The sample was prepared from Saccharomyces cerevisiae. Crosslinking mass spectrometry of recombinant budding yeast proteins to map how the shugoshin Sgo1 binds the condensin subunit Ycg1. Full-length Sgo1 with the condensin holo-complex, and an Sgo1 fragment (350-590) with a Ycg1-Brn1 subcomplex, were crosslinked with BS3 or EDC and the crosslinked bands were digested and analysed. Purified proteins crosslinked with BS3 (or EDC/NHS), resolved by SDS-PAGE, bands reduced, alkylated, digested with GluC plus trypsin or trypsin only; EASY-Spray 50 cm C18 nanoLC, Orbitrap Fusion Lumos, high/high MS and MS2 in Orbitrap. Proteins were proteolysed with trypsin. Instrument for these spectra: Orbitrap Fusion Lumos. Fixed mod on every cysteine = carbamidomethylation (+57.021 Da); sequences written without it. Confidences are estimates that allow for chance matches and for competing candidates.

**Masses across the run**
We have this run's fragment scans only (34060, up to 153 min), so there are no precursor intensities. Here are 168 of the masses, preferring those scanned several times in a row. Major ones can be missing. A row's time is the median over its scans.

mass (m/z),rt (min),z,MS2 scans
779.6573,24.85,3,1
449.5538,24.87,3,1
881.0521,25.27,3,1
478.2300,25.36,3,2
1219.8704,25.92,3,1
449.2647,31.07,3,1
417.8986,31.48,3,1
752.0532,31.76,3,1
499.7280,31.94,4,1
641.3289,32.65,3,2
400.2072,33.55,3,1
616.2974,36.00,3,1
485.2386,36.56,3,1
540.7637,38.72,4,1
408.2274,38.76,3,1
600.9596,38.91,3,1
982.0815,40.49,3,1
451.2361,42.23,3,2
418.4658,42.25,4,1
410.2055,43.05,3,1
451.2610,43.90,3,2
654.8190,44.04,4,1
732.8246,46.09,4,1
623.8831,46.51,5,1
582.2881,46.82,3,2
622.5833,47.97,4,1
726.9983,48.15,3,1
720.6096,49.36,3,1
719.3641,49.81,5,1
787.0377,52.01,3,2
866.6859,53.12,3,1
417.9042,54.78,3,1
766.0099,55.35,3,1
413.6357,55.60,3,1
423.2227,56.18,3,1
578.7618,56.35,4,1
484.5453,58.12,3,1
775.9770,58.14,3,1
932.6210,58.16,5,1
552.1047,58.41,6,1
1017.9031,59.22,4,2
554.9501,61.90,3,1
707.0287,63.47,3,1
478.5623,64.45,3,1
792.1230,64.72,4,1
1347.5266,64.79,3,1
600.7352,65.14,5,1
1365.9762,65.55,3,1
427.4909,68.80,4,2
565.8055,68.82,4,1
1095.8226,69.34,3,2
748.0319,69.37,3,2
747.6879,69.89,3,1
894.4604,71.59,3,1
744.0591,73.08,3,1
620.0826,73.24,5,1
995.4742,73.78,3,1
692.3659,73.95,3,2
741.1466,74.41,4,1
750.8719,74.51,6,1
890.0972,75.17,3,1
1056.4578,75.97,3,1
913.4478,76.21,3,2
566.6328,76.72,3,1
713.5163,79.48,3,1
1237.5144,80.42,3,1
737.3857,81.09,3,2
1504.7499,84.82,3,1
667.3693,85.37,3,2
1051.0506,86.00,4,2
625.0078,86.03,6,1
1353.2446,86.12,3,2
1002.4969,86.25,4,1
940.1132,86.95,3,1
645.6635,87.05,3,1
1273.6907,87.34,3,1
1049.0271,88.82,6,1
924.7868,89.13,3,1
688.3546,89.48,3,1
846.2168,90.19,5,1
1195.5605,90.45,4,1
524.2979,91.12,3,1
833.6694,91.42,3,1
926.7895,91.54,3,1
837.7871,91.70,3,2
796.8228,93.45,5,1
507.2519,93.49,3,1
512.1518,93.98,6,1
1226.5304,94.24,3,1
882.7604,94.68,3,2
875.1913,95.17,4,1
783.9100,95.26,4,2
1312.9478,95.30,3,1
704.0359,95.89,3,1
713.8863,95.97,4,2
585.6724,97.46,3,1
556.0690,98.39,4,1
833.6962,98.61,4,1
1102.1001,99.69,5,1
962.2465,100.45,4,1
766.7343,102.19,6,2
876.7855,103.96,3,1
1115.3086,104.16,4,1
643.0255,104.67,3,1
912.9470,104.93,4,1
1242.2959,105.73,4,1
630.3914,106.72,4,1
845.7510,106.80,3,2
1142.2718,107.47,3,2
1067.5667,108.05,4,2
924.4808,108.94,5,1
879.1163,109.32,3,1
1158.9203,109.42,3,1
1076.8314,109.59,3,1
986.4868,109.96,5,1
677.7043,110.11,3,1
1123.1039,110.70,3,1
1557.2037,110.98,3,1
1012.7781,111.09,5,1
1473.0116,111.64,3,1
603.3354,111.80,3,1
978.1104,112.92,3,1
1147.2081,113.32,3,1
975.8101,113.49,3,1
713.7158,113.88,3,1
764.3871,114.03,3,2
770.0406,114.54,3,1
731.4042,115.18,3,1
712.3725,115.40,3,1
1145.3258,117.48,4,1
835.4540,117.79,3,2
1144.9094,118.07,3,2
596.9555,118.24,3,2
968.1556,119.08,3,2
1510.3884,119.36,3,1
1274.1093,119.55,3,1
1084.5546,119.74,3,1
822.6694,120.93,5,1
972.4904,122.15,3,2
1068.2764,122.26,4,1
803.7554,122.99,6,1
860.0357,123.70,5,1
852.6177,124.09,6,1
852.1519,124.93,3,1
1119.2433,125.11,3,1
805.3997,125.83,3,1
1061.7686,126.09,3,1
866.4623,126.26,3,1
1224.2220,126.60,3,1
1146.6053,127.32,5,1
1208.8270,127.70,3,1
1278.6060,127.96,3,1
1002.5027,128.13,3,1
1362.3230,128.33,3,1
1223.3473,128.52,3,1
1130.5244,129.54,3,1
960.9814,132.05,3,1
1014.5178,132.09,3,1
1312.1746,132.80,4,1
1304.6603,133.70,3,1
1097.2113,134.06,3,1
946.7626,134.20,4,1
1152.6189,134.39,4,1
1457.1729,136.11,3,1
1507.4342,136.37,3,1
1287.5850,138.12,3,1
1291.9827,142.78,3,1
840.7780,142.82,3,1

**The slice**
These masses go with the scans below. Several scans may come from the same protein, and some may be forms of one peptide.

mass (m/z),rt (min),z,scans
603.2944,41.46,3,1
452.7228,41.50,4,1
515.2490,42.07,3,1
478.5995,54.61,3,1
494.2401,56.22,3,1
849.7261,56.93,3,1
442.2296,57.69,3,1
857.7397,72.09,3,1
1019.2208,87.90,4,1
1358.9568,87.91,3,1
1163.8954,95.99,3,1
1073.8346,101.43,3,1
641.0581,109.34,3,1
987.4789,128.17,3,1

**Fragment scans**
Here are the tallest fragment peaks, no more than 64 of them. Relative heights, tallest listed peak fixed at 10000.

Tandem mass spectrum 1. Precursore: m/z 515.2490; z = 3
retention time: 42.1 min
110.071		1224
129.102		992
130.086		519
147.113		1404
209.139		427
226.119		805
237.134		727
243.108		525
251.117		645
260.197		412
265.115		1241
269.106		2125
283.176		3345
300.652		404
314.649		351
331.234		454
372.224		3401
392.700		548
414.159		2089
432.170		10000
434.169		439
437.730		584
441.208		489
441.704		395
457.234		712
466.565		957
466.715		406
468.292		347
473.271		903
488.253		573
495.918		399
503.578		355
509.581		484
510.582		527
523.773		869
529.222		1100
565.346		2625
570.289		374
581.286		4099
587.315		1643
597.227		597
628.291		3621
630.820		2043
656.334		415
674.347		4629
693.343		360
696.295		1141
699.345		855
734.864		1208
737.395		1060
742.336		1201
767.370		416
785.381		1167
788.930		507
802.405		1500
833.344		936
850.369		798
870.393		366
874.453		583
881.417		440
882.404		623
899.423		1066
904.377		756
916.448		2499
Candidate: HMYPVNQSNTPQK
Confidence: 0.99
Identified fragments:
110.071		1224 = immonium H
129.102		992 = y(1)-H2O
130.086		519 = y(1)-NH3
147.113		1404 = y(1)
209.139		427 = none
226.119		805 = internal PQ
237.134		727 = none
243.108		525 = internal NQ
251.117		645 = none
260.197		412 = none
265.115		1241 = b(4)(2+)
269.106		2125 = b(2)
283.176		3345 = none
300.652		404 = none
314.649		351 = b(5)(2+)
331.234		454 = none
372.224		3401 = y(3)
392.700		548 = y(7)-H2O(2+)
414.159		2089 = b(3)-H2O
432.170		10000 = b(3)
434.169		439 = none
437.730		584 = none
441.208		489 = internal NTPQ
441.704		395 = none
457.234		712 = none
466.565		957 = none
466.715		406 = none
468.292		347 = none
473.271		903 = y(4)
488.253		573 = none
495.918		399 = none
503.578		355 = none
509.581		484 = none
510.582		527 = none
523.773		869 = none
529.222		1100 = b(4)
565.346		2625 = none
570.289		374 = y(5)-NH3
581.286		4099 = none
587.315		1643 = y(5)
597.227		597 = none
628.291		3621 = b(5)
630.820		2043 = none
656.334		415 = y(6)-H2O
674.347		4629 = y(6)
693.343		360 = none
696.295		1141 = none
699.345		855 = none
734.864		1208 = none
737.395		1060 = none
742.336		1201 = b(6)
767.370		416 = none
785.381		1167 = y(7)-NH3
788.930		507 = none
802.405		1500 = y(7)
833.344		936 = none
850.369		798 = none
870.393		366 = b(7)
874.453		583 = none
881.417		440 = none
882.404		623 = none
899.423		1066 = y(8)-NH3
904.377		756 = none
916.448		2499 = y(8)

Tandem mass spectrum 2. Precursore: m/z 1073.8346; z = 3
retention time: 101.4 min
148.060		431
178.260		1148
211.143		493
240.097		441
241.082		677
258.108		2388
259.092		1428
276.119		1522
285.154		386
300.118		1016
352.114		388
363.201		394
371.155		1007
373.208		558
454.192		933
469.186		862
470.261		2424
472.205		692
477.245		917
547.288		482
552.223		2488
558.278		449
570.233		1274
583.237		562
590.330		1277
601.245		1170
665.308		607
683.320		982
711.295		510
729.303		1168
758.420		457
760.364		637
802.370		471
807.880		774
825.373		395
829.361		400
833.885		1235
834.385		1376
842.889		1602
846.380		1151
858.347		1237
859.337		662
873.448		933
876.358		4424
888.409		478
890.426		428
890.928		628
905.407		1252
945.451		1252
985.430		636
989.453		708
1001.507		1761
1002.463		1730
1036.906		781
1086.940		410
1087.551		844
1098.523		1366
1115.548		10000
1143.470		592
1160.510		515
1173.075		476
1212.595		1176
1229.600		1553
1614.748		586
Candidate: IPPPANPADQNPPCNTLYVGNLPSDATEQE
Confidence: 0.90
Identified fragments:
148.060		431 = y(1)
178.260		1148 = none
211.143		493 = b(2)
240.097		441 = none
241.082		677 = none
258.108		2388 = y(2)-H2O
259.092		1428 = y(2)-NH3
276.119		1522 = y(2)
285.154		386 = internal GNL
300.118		1016 = internal PSD
352.114		388 = none
363.201		394 = internal PPPA
371.155		1007 = internal PSDA
373.208		558 = none
454.192		933 = none
469.186		862 = internal NPPC
470.261		2424 = none
472.205		692 = internal PSDAT
477.245		917 = internal PPPAN
547.288		482 = none
552.223		2488 = none
558.278		449 = none
570.233		1274 = internal PPCNT
583.237		562 = none
590.330		1277 = b(6)
601.245		1170 = internal PSDATE
665.308		607 = none
683.320		982 = internal PPCNTL
711.295		510 = none
729.303		1168 = none
758.420		457 = b(8)
760.364		637 = none
802.370		471 = none
807.880		774 = none
825.373		395 = none
829.361		400 = none
833.885		1235 = none
834.385		1376 = none
842.889		1602 = none
846.380		1151 = none
858.347		1237 = y(8)-H2O
859.337		662 = y(8)-NH3
873.448		933 = b(9)
876.358		4424 = y(8)
888.409		478 = none
890.426		428 = none
890.928		628 = none
905.407		1252 = none
945.451		1252 = none
985.430		636 = none
989.453		708 = none
1001.507		1761 = b(10)
1002.463		1730 = none
1036.906		781 = none
1086.940		410 = none
1087.551		844 = a(11)
1098.523		1366 = b(11)-NH3
1115.548		10000 = b(11)
1143.470		592 = y(11)-NH3
1160.510		515 = y(11)
1173.075		476 = none
1212.595		1176 = b(12)
1229.600		1553 = none
1614.748		586 = none

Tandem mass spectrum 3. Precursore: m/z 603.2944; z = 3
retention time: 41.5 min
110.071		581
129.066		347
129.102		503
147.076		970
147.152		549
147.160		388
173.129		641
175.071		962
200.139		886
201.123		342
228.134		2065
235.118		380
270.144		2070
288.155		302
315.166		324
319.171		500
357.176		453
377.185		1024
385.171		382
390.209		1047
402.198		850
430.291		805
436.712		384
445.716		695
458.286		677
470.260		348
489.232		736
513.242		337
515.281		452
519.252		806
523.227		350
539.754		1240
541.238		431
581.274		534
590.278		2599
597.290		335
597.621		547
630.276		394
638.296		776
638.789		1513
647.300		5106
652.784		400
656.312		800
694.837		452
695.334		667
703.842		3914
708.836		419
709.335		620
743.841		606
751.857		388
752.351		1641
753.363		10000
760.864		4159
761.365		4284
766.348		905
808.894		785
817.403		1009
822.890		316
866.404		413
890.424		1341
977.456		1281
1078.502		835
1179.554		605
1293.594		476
Candidate: SSLNLNTTSHPHEASGR
Confidence: 0.99
Identified fragments:
110.071		581 = immonium H
129.066		347 = none
129.102		503 = none
147.076		970 = a(2)
147.152		549 = none
147.160		388 = none
173.129		641 = internal SL-CO
175.071		962 = b(2)
200.139		886 = internal LN-CO
201.123		342 = internal SL
228.134		2065 = internal LN
235.118		380 = internal HP
270.144		2070 = b(3)-H2O
288.155		302 = b(3)
315.166		324 = internal SLN
319.171		500 = y(3)
357.176		453 = none
377.185		1024 = y(7)(2+)
385.171		382 = b(4)-NH3
390.209		1047 = y(4)
402.198		850 = b(4)
430.291		805 = none
436.712		384 = y(8)-H2O(2+)
445.716		695 = y(8)(2+)
458.286		677 = none
470.260		348 = none
489.232		736 = y(9)(2+)
513.242		337 = none
515.281		452 = b(5)
519.252		806 = y(5)
523.227		350 = none
539.754		1240 = y(10)(2+)
541.238		431 = none
581.274		534 = y(11)-H2O(2+)
590.278		2599 = y(11)(2+)
597.290		335 = precursor-H2O(3+)
597.621		547 = precursor-NH3(3+)
630.276		394 = none
638.296		776 = y(6)-H2O
638.789		1513 = y(12)-NH3(2+)
647.300		5106 = y(12)(2+)
652.784		400 = none
656.312		800 = y(6)
694.837		452 = y(13)-H2O(2+)
695.334		667 = y(13)-NH3(2+)
703.842		3914 = y(13)(2+)
708.836		419 = none
709.335		620 = none
743.841		606 = none
751.857		388 = y(14)-H2O(2+)
752.351		1641 = y(14)-NH3(2+)
753.363		10000 = y(7)
760.864		4159 = y(14)(2+)
761.365		4284 = y(14)(2+) 13C
766.348		905 = none
808.894		785 = y(15)-NH3(2+)
817.403		1009 = y(15)(2+)
822.890		316 = none
866.404		413 = none
890.424		1341 = y(8)
977.456		1281 = y(9)
1078.502		835 = y(10)
1179.554		605 = y(11)
1293.594		476 = y(12)

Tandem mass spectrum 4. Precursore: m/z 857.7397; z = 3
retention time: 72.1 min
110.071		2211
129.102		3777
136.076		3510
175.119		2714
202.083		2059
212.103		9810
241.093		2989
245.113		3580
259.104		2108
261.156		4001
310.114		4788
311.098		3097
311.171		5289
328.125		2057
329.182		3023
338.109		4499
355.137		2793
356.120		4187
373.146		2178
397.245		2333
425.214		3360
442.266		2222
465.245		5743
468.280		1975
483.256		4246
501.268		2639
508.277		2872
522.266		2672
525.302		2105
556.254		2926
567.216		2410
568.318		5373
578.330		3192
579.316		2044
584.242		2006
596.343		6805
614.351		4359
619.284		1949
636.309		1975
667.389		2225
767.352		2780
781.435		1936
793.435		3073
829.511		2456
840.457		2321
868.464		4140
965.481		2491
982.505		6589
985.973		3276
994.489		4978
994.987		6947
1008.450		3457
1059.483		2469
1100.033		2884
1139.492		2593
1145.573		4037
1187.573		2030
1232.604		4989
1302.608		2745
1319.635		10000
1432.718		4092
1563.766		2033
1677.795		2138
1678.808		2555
Candidate: GGSGNPNPNVNMLSSYNSNVGHIKN
Confidence: 0.99
Identified fragments:
110.071		2211 = immonium H
129.102		3777 = none
136.076		3510 = immonium Y
175.119		2714 = none
202.083		2059 = b(3)
212.103		9810 = internal NP
241.093		2989 = b(4)-H2O
245.113		3580 = none
259.104		2108 = b(4)
261.156		4001 = y(2)
310.114		4788 = none
311.098		3097 = none
311.171		5289 = internal PNV
328.125		2057 = none
329.182		3023 = none
338.109		4499 = none
355.137		2793 = b(5)-H2O
356.120		4187 = b(5)-NH3
373.146		2178 = b(5)
397.245		2333 = none
425.214		3360 = internal NPNV
442.266		2222 = none
465.245		5743 = none
468.280		1975 = none
483.256		4246 = none
501.268		2639 = none
508.277		2872 = none
522.266		2672 = internal PNPNV
525.302		2105 = none
556.254		2926 = internal PNVNM
567.216		2410 = b(7)-NH3
568.318		5373 = y(5)
578.330		3192 = none
579.316		2044 = none
584.242		2006 = b(7)
596.343		6805 = none
614.351		4359 = none
619.284		1949 = none
636.309		1975 = internal PNPNVN
667.389		2225 = y(6)
767.352		2780 = none
781.435		1936 = y(7)
793.435		3073 = none
829.511		2456 = none
840.457		2321 = none
868.464		4140 = y(8)
965.481		2491 = y(9)-NH3
982.505		6589 = y(9)
985.973		3276 = y(18)-NH3(2+)
994.489		4978 = y(18)(2+)
994.987		6947 = y(18)(2+) 13C
1008.450		3457 = b(11)
1059.483		2469 = none
1100.033		2884 = y(20)(2+)
1139.492		2593 = b(12)
1145.573		4037 = y(10)
1187.573		2030 = none
1232.604		4989 = y(11)
1302.608		2745 = y(12)-NH3
1319.635		10000 = y(12)
1432.718		4092 = y(13)
1563.766		2033 = y(14)
1677.795		2138 = y(15)
1678.808		2555 = y(15) 13C

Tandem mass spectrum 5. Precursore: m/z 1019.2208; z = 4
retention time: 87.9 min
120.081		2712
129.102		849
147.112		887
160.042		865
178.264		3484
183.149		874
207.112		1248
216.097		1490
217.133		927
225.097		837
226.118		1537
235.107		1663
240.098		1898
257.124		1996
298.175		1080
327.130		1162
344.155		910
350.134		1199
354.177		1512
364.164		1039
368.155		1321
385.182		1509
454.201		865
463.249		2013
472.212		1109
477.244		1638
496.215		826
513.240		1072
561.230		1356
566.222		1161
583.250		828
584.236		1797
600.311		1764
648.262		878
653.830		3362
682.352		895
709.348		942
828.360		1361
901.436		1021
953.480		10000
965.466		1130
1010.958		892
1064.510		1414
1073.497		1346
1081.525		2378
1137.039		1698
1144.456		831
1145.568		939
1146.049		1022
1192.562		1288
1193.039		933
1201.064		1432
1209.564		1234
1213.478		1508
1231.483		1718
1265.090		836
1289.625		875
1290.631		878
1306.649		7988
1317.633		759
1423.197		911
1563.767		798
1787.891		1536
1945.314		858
Candidate: FSFSDPFSNDSPLSQQQSQQQQQQPQQPQQHSTQK
Confidence: 0.90
Identified fragments:
120.081		2712 = immonium F
129.102		849 = y(1)-H2O
147.112		887 = y(1)
160.042		865 = none
178.264		3484 = none
183.149		874 = none
207.112		1248 = a(2)
216.097		1490 = internal SQ
217.133		927 = none
225.097		837 = internal HS
226.118		1537 = internal QP
235.107		1663 = b(2)
240.098		1898 = none
257.124		1996 = internal QQ
298.175		1080 = internal SPL
327.130		1162 = none
344.155		910 = internal SQQ
350.134		1199 = internal FSD
354.177		1512 = a(3)
364.164		1039 = b(3)-H2O
368.155		1321 = none
385.182		1509 = internal QQQ
454.201		865 = internal QHST
463.249		2013 = y(4)
472.212		1109 = internal SQQQ
477.244		1638 = y(8)(2+)
496.215		826 = none
513.240		1072 = internal QQQQ
561.230		1356 = internal PFSND
566.222		1161 = b(5)-H2O
583.250		828 = none
584.236		1797 = b(5)
600.311		1764 = y(5)
648.262		878 = internal PFSNDS
653.830		3362 = y(11)(2+)
682.352		895 = internal PLSQQQ
709.348		942 = y(12)-NH3(2+)
828.360		1361 = b(7)
901.436		1021 = y(15)-NH3(2+)
953.480		10000 = y(8)
965.466		1130 = y(16)-NH3(2+)
1010.958		892 = none
1064.510		1414 = y(9)-NH3
1073.497		1346 = none
1081.525		2378 = y(9)
1137.039		1698 = y(19)-NH3(2+)
1144.456		831 = b(10)
1145.568		939 = none
1146.049		1022 = none
1192.562		1288 = y(10)-NH3
1193.039		933 = none
1201.064		1432 = y(20)-NH3(2+)
1209.564		1234 = y(20)(2+)
1213.478		1508 = b(11)-H2O
1231.483		1718 = b(11)
1265.090		836 = y(21)-NH3(2+)
1289.625		875 = y(11)-NH3
1290.631		878 = y(11)-NH3 13C
1306.649		7988 = y(11)
1317.633		759 = none
1423.197		911 = none
1563.767		798 = none
1787.891		1536 = none
1945.314		858 = none

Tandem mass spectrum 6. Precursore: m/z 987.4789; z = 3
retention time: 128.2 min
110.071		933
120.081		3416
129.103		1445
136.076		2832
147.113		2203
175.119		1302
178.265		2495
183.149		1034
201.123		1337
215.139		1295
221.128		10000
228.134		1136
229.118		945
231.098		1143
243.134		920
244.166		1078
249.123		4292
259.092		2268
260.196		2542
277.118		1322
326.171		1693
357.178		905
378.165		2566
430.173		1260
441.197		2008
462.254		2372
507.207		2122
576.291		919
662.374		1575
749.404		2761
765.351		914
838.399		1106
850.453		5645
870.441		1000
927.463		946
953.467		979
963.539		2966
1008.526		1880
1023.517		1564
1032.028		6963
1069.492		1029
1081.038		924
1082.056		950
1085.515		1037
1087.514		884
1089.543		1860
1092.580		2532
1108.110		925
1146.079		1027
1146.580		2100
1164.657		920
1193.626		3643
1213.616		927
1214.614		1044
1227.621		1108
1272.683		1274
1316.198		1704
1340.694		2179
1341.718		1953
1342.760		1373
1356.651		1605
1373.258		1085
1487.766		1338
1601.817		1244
Candidate: TFEEYLDPINHNFFTEITSSISDIK
Confidence: 0.99
Identified fragments:
110.071		933 = immonium H
120.081		3416 = immonium F
129.103		1445 = y(1)-H2O
136.076		2832 = immonium Y
147.113		2203 = y(1)
175.119		1302 = none
178.265		2495 = none
183.149		1034 = none
201.123		1337 = internal SI
215.139		1295 = internal IT
221.128		10000 = a(2)
228.134		1136 = internal IN
229.118		945 = internal LD
231.098		1143 = internal TE
243.134		920 = internal EI
244.166		1078 = none
249.123		4292 = b(2)
259.092		2268 = internal EE
260.196		2542 = y(2)
277.118		1322 = internal FE
326.171		1693 = internal LDP
357.178		905 = none
378.165		2566 = b(3)
430.173		1260 = none
441.197		2008 = none
462.254		2372 = y(4)
507.207		2122 = b(4)
576.291		919 = internal PINHN
662.374		1575 = y(6)
749.404		2761 = y(7)
765.351		914 = b(6)-H2O
838.399		1106 = none
850.453		5645 = y(8)
870.441		1000 = none
927.463		946 = none
953.467		979 = none
963.539		2966 = y(9)
1008.526		1880 = none
1023.517		1564 = y(18)-NH3(2+)
1032.028		6963 = y(18)(2+)
1069.492		1029 = none
1081.038		924 = y(19)-NH3(2+)
1082.056		950 = none
1085.515		1037 = none
1087.514		884 = none
1089.543		1860 = y(19)(2+)
1092.580		2532 = y(10)
1108.110		925 = none
1146.079		1027 = y(20)(2+)
1146.580		2100 = y(20)(2+) 13C
1164.657		920 = none
1193.626		3643 = y(11)
1213.616		927 = none
1214.614		1044 = none
1227.621		1108 = y(21)(2+)
1272.683		1274 = none
1316.198		1704 = none
1340.694		2179 = y(12)
1341.718		1953 = none
1342.760		1373 = none
1356.651		1605 = y(23)(2+)
1373.258		1085 = none
1487.766		1338 = y(13)
1601.817		1244 = y(14)

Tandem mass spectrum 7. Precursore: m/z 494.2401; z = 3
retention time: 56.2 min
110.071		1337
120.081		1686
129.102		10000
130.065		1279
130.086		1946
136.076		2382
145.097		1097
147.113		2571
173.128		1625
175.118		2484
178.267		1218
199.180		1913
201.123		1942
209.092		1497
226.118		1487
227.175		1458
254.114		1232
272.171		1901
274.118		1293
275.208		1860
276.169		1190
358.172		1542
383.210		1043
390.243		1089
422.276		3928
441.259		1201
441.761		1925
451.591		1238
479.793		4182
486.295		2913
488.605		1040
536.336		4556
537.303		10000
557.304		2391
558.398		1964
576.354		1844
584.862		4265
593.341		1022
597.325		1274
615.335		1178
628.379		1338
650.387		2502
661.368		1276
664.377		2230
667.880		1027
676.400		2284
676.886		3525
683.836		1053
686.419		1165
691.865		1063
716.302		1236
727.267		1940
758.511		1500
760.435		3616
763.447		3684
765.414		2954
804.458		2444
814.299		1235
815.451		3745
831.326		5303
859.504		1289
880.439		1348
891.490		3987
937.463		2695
Candidate: NKDWGDDIDFKK
Confidence: 0.99
Identified fragments:
110.071		1337 = none
120.081		1686 = immonium F
129.102		10000 = y(1)-H2O
130.065		1279 = none
130.086		1946 = y(1)-NH3
136.076		2382 = none
145.097		1097 = none
147.113		2571 = y(1)
173.128		1625 = none
175.118		2484 = none
178.267		1218 = none
199.180		1913 = none
201.123		1942 = none
209.092		1497 = none
226.118		1487 = b(2)-NH3
227.175		1458 = none
254.114		1232 = none
272.171		1901 = none
274.118		1293 = none
275.208		1860 = y(2)
276.169		1190 = none
358.172		1542 = b(3)
383.210		1043 = y(6)(2+)
390.243		1089 = none
422.276		3928 = y(3)
441.259		1201 = none
441.761		1925 = none
451.591		1238 = none
479.793		4182 = none
486.295		2913 = none
488.605		1040 = none
536.336		4556 = none
537.303		10000 = y(4)
557.304		2391 = none
558.398		1964 = none
576.354		1844 = none
584.862		4265 = none
593.341		1022 = none
597.325		1274 = none
615.335		1178 = none
628.379		1338 = none
650.387		2502 = y(5)
661.368		1276 = none
664.377		2230 = none
667.880		1027 = none
676.400		2284 = none
676.886		3525 = none
683.836		1053 = y(11)(2+)
686.419		1165 = none
691.865		1063 = none
716.302		1236 = b(6)
727.267		1940 = none
758.511		1500 = none
760.435		3616 = none
763.447		3684 = none
765.414		2954 = y(6)
804.458		2444 = none
814.299		1235 = b(7)-NH3
815.451		3745 = none
831.326		5303 = b(7)
859.504		1289 = none
880.439		1348 = y(7)
891.490		3987 = none
937.463		2695 = y(8)

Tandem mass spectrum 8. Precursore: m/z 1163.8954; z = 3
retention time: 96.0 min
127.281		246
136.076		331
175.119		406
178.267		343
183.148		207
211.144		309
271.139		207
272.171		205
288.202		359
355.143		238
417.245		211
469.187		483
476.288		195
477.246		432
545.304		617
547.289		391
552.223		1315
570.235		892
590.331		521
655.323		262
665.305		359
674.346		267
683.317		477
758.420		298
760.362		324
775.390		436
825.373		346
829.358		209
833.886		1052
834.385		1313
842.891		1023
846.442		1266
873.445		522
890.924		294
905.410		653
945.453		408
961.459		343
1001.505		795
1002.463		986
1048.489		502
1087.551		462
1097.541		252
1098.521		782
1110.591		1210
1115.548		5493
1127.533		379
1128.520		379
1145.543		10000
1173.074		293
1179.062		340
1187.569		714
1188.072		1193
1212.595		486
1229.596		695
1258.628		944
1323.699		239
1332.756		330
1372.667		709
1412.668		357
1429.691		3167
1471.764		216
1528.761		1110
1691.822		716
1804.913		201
Candidate: IPPPANPADQNPPCNTLYVGNLPSDATEQELR selected as M+1
Confidence: 0.98
Identified fragments:
127.281		246 = none
136.076		331 = immonium Y
175.119		406 = y(1)
178.267		343 = none
183.148		207 = a(2)
211.144		309 = b(2)
271.139		207 = internal VGN
272.171		205 = none
288.202		359 = y(2)
355.143		238 = internal PPC
417.245		211 = y(3)
469.187		483 = internal NPPC
476.288		195 = b(5)
477.246		432 = internal PPPAN
545.304		617 = y(4)
547.289		391 = none
552.223		1315 = none
570.235		892 = internal PPCNT
590.331		521 = b(6)
655.323		262 = none
665.305		359 = none
674.346		267 = y(5)
683.317		477 = internal PPCNTL
758.420		298 = b(8)
760.362		324 = none
775.390		436 = y(6)
825.373		346 = none
829.358		209 = none
833.886		1052 = none
834.385		1313 = none
842.891		1023 = none
846.442		1266 = none
873.445		522 = b(9)
890.924		294 = none
905.410		653 = none
945.453		408 = none
961.459		343 = y(8)
1001.505		795 = b(10)
1002.463		986 = none
1048.489		502 = y(9)
1087.551		462 = a(11)
1097.541		252 = b(11)-H2O
1098.521		782 = b(11)-NH3
1110.591		1210 = none
1115.548		5493 = b(11)
1127.533		379 = y(10)-H2O
1128.520		379 = y(10)-NH3
1145.543		10000 = y(10)
1173.074		293 = none
1179.062		340 = y(21)-NH3(2+)
1187.569		714 = y(21)(2+)
1188.072		1193 = y(21)(2+) 13C
1212.595		486 = b(12)
1229.596		695 = none
1258.628		944 = y(11)
1323.699		239 = none
1332.756		330 = none
1372.667		709 = y(12)
1412.668		357 = y(13)-NH3
1429.691		3167 = y(13)
1471.764		216 = none
1528.761		1110 = y(14)
1691.822		716 = y(15)
1804.913		201 = y(16)

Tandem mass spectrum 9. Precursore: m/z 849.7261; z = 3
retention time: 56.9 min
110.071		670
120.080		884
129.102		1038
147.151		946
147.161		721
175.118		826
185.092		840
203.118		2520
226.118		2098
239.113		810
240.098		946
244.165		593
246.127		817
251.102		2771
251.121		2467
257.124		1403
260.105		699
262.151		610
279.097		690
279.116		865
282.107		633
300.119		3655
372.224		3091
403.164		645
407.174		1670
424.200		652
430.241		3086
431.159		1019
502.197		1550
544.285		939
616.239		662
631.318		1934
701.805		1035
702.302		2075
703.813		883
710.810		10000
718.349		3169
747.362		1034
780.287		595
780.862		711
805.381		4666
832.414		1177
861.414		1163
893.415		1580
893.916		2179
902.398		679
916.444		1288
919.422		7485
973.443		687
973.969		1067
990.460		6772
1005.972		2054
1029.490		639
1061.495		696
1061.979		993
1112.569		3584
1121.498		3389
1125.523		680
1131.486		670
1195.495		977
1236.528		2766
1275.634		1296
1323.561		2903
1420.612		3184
Candidate: FMQQPQPEHM(+15.99)YPVNQSNTPQK selected as M+2
Confidence: 0.90
Identified fragments:
110.071		670 = immonium H
120.080		884 = immonium F
129.102		1038 = y(1)-H2O
147.151		946 = none
147.161		721 = none
175.118		826 = none
185.092		840 = none
203.118		2520 = none
226.118		2098 = none
239.113		810 = none
240.098		946 = none
244.165		593 = none
246.127		817 = none
251.102		2771 = none
251.121		2467 = a(2)
257.124		1403 = none
260.105		699 = none
262.151		610 = none
279.097		690 = none
279.116		865 = b(2)
282.107		633 = none
300.119		3655 = none
372.224		3091 = y(3)
403.164		645 = none
407.174		1670 = b(3)
424.200		652 = none
430.241		3086 = none
431.159		1019 = none
502.197		1550 = none
544.285		939 = none
616.239		662 = none
631.318		1934 = none
701.805		1035 = none
702.302		2075 = none
703.813		883 = none
710.810		10000 = none
718.349		3169 = none
747.362		1034 = none
780.287		595 = none
780.862		711 = none
805.381		4666 = none
832.414		1177 = none
861.414		1163 = y(15)-CH4SO(2+)
893.415		1580 = y(15)(2+)
893.916		2179 = y(15)(2+) 13C
902.398		679 = none
916.444		1288 = y(8)
919.422		7485 = none
973.443		687 = none
973.969		1067 = y(17)-CH4SO(2+)
990.460		6772 = none
1005.972		2054 = y(17)(2+)
1029.490		639 = none
1061.495		696 = y(18)-NH3(2+)
1061.979		993 = none
1112.569		3584 = y(10)
1121.498		3389 = none
1125.523		680 = y(19)-NH3(2+)
1131.486		670 = none
1195.495		977 = none
1236.528		2766 = none
1275.634		1296 = y(11)
1323.561		2903 = none
1420.612		3184 = none

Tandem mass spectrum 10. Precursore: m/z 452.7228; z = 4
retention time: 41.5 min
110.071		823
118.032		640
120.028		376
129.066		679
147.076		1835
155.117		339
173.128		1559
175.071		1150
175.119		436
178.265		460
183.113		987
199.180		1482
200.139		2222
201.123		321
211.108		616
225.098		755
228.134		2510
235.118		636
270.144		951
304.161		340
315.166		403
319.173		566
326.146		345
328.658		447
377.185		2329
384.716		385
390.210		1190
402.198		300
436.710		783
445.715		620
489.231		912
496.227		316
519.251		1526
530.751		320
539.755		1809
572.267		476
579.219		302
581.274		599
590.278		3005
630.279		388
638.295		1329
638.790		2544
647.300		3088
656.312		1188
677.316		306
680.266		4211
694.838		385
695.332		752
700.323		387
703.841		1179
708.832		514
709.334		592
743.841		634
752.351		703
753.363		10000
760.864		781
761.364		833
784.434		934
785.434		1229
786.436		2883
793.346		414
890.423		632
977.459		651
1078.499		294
The same neutral mass as scan 3, in a different charge state and at about the same time. Recurring here: scan 3's y(9), y(9)(2+), y(10), y(10)(2+), y(11)(2+), y(12)(2+), y(13)(2+) and y(14)(2+).
Candidate: SSLNLNTTSHPHEASGR
Confidence: 0.99
Identified fragments:
110.071		823 = immonium H
118.032		640 = none
120.028		376 = none
129.066		679 = none
147.076		1835 = a(2)
155.117		339 = none
173.128		1559 = internal SL-CO
175.071		1150 = b(2)
175.119		436 = y(1)
178.265		460 = none
183.113		987 = internal SL-H2O
199.180		1482 = none
200.139		2222 = internal LN-CO
201.123		321 = internal SL
211.108		616 = none
225.098		755 = internal SH
228.134		2510 = internal LN
235.118		636 = internal HP
270.144		951 = b(3)-H2O
304.161		340 = none
315.166		403 = internal SLN
319.173		566 = y(3)
326.146		345 = internal TSH
328.658		447 = y(6)(2+)
377.185		2329 = y(7)(2+)
384.716		385 = none
390.210		1190 = y(4)
402.198		300 = b(4)
436.710		783 = y(8)-H2O(2+)
445.715		620 = y(8)(2+)
489.231		912 = y(9)(2+)
496.227		316 = none
519.251		1526 = y(5)
530.751		320 = y(10)-H2O(2+)
539.755		1809 = y(10)(2+)
572.267		476 = none
579.219		302 = none
581.274		599 = y(11)-H2O(2+)
590.278		3005 = y(11)(2+)
630.279		388 = none
638.295		1329 = y(6)-H2O
638.790		2544 = y(12)-NH3(2+)
647.300		3088 = y(12)(2+)
656.312		1188 = y(6)
677.316		306 = none
680.266		4211 = none
694.838		385 = y(13)-H2O(2+)
695.332		752 = y(13)-NH3(2+)
700.323		387 = none
703.841		1179 = y(13)(2+)
708.832		514 = none
709.334		592 = none
743.841		634 = none
752.351		703 = y(14)-NH3(2+)
753.363		10000 = y(7)
760.864		781 = y(14)(2+)
761.364		833 = y(14)(2+) 13C
784.434		934 = none
785.434		1229 = none
786.436		2883 = none
793.346		414 = none
890.423		632 = y(8)
977.459		651 = y(9)
1078.499		294 = y(10)

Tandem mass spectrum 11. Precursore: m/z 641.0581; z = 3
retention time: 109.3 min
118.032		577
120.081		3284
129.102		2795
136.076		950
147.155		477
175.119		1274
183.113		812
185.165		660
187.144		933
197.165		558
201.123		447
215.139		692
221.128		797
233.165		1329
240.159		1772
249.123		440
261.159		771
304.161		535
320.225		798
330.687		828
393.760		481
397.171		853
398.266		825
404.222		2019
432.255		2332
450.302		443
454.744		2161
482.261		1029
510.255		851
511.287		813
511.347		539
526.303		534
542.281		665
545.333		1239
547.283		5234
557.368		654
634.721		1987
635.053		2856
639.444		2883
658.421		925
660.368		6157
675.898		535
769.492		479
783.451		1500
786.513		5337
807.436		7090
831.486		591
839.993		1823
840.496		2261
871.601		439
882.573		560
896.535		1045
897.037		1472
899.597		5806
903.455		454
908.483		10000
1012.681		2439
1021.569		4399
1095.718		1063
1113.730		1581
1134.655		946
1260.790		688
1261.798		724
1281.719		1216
Candidate: KLTTNLLLKNLTGLNHK
Confidence: 0.60
Competing matches: something else [0.40]
Identified fragments:
118.032		577 = none
120.081		3284 = none
129.102		2795 = y(1)-H2O
136.076		950 = none
147.155		477 = none
175.119		1274 = none
183.113		812 = none
185.165		660 = none
187.144		933 = none
197.165		558 = none
201.123		447 = none
215.139		692 = none
221.128		797 = none
233.165		1329 = none
240.159		1772 = none
249.123		440 = none
261.159		771 = none
304.161		535 = none
320.225		798 = none
330.687		828 = none
393.760		481 = none
397.171		853 = none
398.266		825 = none
404.222		2019 = none
432.255		2332 = none
450.302		443 = none
454.744		2161 = none
482.261		1029 = none
510.255		851 = none
511.287		813 = none
511.347		539 = none
526.303		534 = none
542.281		665 = none
545.333		1239 = none
547.283		5234 = none
557.368		654 = none
634.721		1987 = none
635.053		2856 = precursor-H2O(3+)
639.444		2883 = none
658.421		925 = none
660.368		6157 = none
675.898		535 = none
769.492		479 = none
783.451		1500 = none
786.513		5337 = none
807.436		7090 = none
831.486		591 = y(15)-H2O(2+)
839.993		1823 = none
840.496		2261 = y(15)(2+)
871.601		439 = none
882.573		560 = none
896.535		1045 = none
897.037		1472 = y(16)(2+)
899.597		5806 = none
903.455		454 = none
908.483		10000 = none
1012.681		2439 = none
1021.569		4399 = none
1095.718		1063 = none
1113.730		1581 = none
1134.655		946 = none
1260.790		688 = none
1261.798		724 = none
1281.719		1216 = none

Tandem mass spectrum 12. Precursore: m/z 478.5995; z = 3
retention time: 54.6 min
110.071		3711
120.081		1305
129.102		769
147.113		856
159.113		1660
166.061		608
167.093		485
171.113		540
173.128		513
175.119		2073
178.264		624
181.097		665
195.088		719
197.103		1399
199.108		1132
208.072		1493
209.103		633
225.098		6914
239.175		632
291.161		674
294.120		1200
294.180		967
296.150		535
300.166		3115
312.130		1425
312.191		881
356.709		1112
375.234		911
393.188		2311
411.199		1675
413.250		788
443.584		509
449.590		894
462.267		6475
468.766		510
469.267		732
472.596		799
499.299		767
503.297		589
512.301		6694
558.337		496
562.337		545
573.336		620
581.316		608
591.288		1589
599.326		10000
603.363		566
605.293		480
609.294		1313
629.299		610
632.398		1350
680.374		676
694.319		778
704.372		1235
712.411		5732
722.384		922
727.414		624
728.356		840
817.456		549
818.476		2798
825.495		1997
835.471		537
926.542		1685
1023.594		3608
Candidate: SHSVPTILHSSLR
Confidence: 0.99
Identified fragments:
110.071		3711 = immonium H
120.081		1305 = none
129.102		769 = none
147.113		856 = none
159.113		1660 = none
166.061		608 = none
167.093		485 = none
171.113		540 = internal PT-CO
173.128		513 = none
175.119		2073 = y(1)
178.264		624 = none
181.097		665 = internal PT-H2O
195.088		719 = none
197.103		1399 = a(2)
199.108		1132 = internal PT
208.072		1493 = none
209.103		633 = none
225.098		6914 = b(2)
239.175		632 = none
291.161		674 = y(5)-H2O(2+)
294.120		1200 = b(3)-H2O
294.180		967 = internal PTI-H2O
296.150		535 = b(6)-H2O(2+)
300.166		3115 = y(5)(2+)
312.130		1425 = b(3)
312.191		881 = internal PTI
356.709		1112 = y(6)(2+)
375.234		911 = y(3)
393.188		2311 = b(4)-H2O
411.199		1675 = b(4)
413.250		788 = y(7)(2+)
443.584		509 = none
449.590		894 = y(12)(3+)
462.267		6475 = y(4)
468.766		510 = none
469.267		732 = none
472.596		799 = precursor-H2O(3+)
499.299		767 = none
503.297		589 = y(9)-H2O(2+)
512.301		6694 = y(9)(2+)
558.337		496 = none
562.337		545 = internal PTILH
573.336		620 = none
581.316		608 = y(5)-H2O
591.288		1589 = b(6)-H2O
599.326		10000 = y(5)
603.363		566 = none
605.293		480 = none
609.294		1313 = b(6)
629.299		610 = none
632.398		1350 = none
680.374		676 = none
694.319		778 = none
704.372		1235 = b(7)-H2O
712.411		5732 = y(6)
722.384		922 = b(7)
727.414		624 = none
728.356		840 = none
817.456		549 = b(8)-H2O
818.476		2798 = none
825.495		1997 = y(7)
835.471		537 = b(8)
926.542		1685 = y(8)
1023.594		3608 = y(9)

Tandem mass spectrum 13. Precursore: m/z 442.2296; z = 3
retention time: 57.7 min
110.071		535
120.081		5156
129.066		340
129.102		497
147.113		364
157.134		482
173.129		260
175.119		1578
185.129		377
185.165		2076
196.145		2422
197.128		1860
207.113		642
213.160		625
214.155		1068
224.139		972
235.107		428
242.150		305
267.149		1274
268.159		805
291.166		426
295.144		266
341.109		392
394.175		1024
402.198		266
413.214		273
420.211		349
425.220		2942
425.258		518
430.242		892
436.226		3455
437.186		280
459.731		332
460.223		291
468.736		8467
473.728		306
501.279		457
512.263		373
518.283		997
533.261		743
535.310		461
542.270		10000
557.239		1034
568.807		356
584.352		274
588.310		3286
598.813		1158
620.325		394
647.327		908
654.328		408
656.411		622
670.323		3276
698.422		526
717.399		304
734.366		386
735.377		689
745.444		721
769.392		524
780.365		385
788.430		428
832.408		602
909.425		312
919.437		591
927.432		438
Candidate: QLFSGQEGFRR
Confidence: 0.99
Identified fragments:
110.071		535 = none
120.081		5156 = immonium F
129.066		340 = none
129.102		497 = none
147.113		364 = none
157.134		482 = none
173.129		260 = none
175.119		1578 = y(1)
185.129		377 = none
185.165		2076 = none
196.145		2422 = none
197.128		1860 = none
207.113		642 = internal FS-CO
213.160		625 = none
214.155		1068 = a(2)
224.139		972 = b(2)-H2O
235.107		428 = internal FS
242.150		305 = b(2)
267.149		1274 = none
268.159		805 = y(4)(2+)
291.166		426 = none
295.144		266 = none
341.109		392 = none
394.175		1024 = none
402.198		266 = none
413.214		273 = none
420.211		349 = none
425.220		2942 = y(7)(2+)
425.258		518 = none
430.242		892 = none
436.226		3455 = precursor-H2O(3+)
437.186		280 = none
459.731		332 = y(8)-H2O(2+)
460.223		291 = y(8)-NH3(2+)
468.736		8467 = y(8)(2+)
473.728		306 = none
501.279		457 = none
512.263		373 = none
518.283		997 = y(4)-NH3
533.261		743 = y(9)-H2O(2+)
535.310		461 = y(4)
542.270		10000 = y(9)(2+)
557.239		1034 = none
568.807		356 = none
584.352		274 = none
588.310		3286 = none
598.813		1158 = y(10)(2+)
620.325		394 = none
647.327		908 = y(5)-NH3
654.328		408 = none
656.411		622 = none
670.323		3276 = none
698.422		526 = none
717.399		304 = none
734.366		386 = none
735.377		689 = none
745.444		721 = none
769.392		524 = none
780.365		385 = none
788.430		428 = none
832.408		602 = y(7)-NH3
909.425		312 = none
919.437		591 = y(8)-NH3
927.432		438 = none

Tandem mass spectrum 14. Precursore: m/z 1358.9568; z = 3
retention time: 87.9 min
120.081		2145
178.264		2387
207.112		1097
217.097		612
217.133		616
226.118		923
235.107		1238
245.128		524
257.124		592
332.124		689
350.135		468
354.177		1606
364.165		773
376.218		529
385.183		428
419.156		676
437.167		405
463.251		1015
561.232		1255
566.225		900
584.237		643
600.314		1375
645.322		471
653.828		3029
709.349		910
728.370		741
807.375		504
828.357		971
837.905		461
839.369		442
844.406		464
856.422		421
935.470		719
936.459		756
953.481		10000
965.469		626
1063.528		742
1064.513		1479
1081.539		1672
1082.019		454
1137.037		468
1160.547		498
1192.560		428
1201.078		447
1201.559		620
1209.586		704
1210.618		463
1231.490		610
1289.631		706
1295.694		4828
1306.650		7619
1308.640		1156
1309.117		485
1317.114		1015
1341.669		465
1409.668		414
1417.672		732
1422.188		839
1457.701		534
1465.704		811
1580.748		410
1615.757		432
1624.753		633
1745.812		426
Candidate: FSFSDPFSNDSPLSQQQSQQQQQQPQQPQQHSTQK selected as M+1
Confidence: 0.90
Identified fragments:
120.081		2145 = immonium F
178.264		2387 = none
207.112		1097 = a(2)
217.097		612 = b(2)-H2O
217.133		616 = internal PF-CO
226.118		923 = internal QP
235.107		1238 = b(2)
245.128		524 = internal PF
257.124		592 = internal QQ
332.124		689 = internal FSD-H2O
350.135		468 = internal FSD
354.177		1606 = a(3)
364.165		773 = b(3)-H2O
376.218		529 = y(3)
385.183		428 = internal QQQ
419.156		676 = none
437.167		405 = internal SFSD
463.251		1015 = y(4)
561.232		1255 = internal PFSND
566.225		900 = b(5)-H2O
584.237		643 = b(5)
600.314		1375 = y(5)
645.322		471 = y(11)-NH3(2+)
653.828		3029 = y(11)(2+)
709.349		910 = y(12)-NH3(2+)
728.370		741 = y(6)
807.375		504 = none
828.357		971 = b(7)
837.905		461 = none
839.369		442 = none
844.406		464 = none
856.422		421 = y(7)
935.470		719 = y(8)-H2O
936.459		756 = y(8)-NH3
953.481		10000 = y(8)
965.469		626 = y(16)-NH3(2+)
1063.528		742 = y(9)-H2O
1064.513		1479 = y(9)-NH3
1081.539		1672 = y(9)
1082.019		454 = none
1137.037		468 = y(19)-NH3(2+)
1160.547		498 = none
1192.560		428 = y(10)-NH3
1201.078		447 = y(20)-NH3(2+)
1201.559		620 = none
1209.586		704 = y(10)
1210.618		463 = none
1231.490		610 = b(11)
1289.631		706 = y(11)-NH3
1295.694		4828 = none
1306.650		7619 = y(11)
1308.640		1156 = none
1309.117		485 = none
1317.114		1015 = y(22)(2+)
1341.669		465 = none
1409.668		414 = none
1417.672		732 = y(12)-NH3
1422.188		839 = y(24)(2+)
1457.701		534 = none
1465.704		811 = y(25)(2+)
1580.748		410 = none
1615.757		432 = none
1624.753		633 = none
1745.812		426 = y(30)(2+)

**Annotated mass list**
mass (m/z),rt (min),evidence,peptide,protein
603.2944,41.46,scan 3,SSLNLNTTSHPHEASGR,WHI3
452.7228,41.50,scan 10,SSLNLNTTSHPHEASGR,WHI3
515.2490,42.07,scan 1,HMYPVNQSNTPQK,WHI3
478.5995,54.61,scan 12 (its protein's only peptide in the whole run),SHSVPTILHSSLR,SOK1 (rests on one peptide)
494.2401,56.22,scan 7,NKDWGDDIDFKK,CDC55
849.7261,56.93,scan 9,FMQQPQPEHM(+15.99)YPVNQSNTPQK selected as M+2,WHI3
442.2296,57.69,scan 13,QLFSGQEGFRR,WHI3
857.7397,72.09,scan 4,GGSGNPNPNVNMLSSYNSNVGHIKN,WHI3
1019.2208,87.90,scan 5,FSFSDPFSNDSPLSQQQSQQQQQQPQQPQQHSTQK,WHI3
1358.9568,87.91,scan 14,FSFSDPFSNDSPLSQQQSQQQQQQPQQPQQHSTQK selected as M+1,WHI3
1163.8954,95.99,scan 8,IPPPANPADQNPPCNTLYVGNLPSDATEQELR selected as M+1,WHI3
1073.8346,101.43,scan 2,IPPPANPADQNPPCNTLYVGNLPSDATEQE,WHI3
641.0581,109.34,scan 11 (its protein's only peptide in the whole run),KLTTNLLLKNLTGLNHK (uncertain),"SIP4, if the peptide is right (rests on one peptide)"
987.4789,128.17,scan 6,TFEEYLDPINHNFFTEITSSISDIK,CDC55

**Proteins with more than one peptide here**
- Scans 1, 2, 3, 4, 5, 8, 9, 10, 13 and 14: 8 peptides of Protein WHI3 (WHI3, P34761). These scans cover residues 36-52, 233-267, 462-482, 524-566 and 637-661 of its 661 residues.
- Scans 6 and 7: 2 peptides of Protein phosphatase PP2A regulatory subunit B (CDC55, Q00362). These scans cover residues 275-299 and 487-498 of its 526 residues.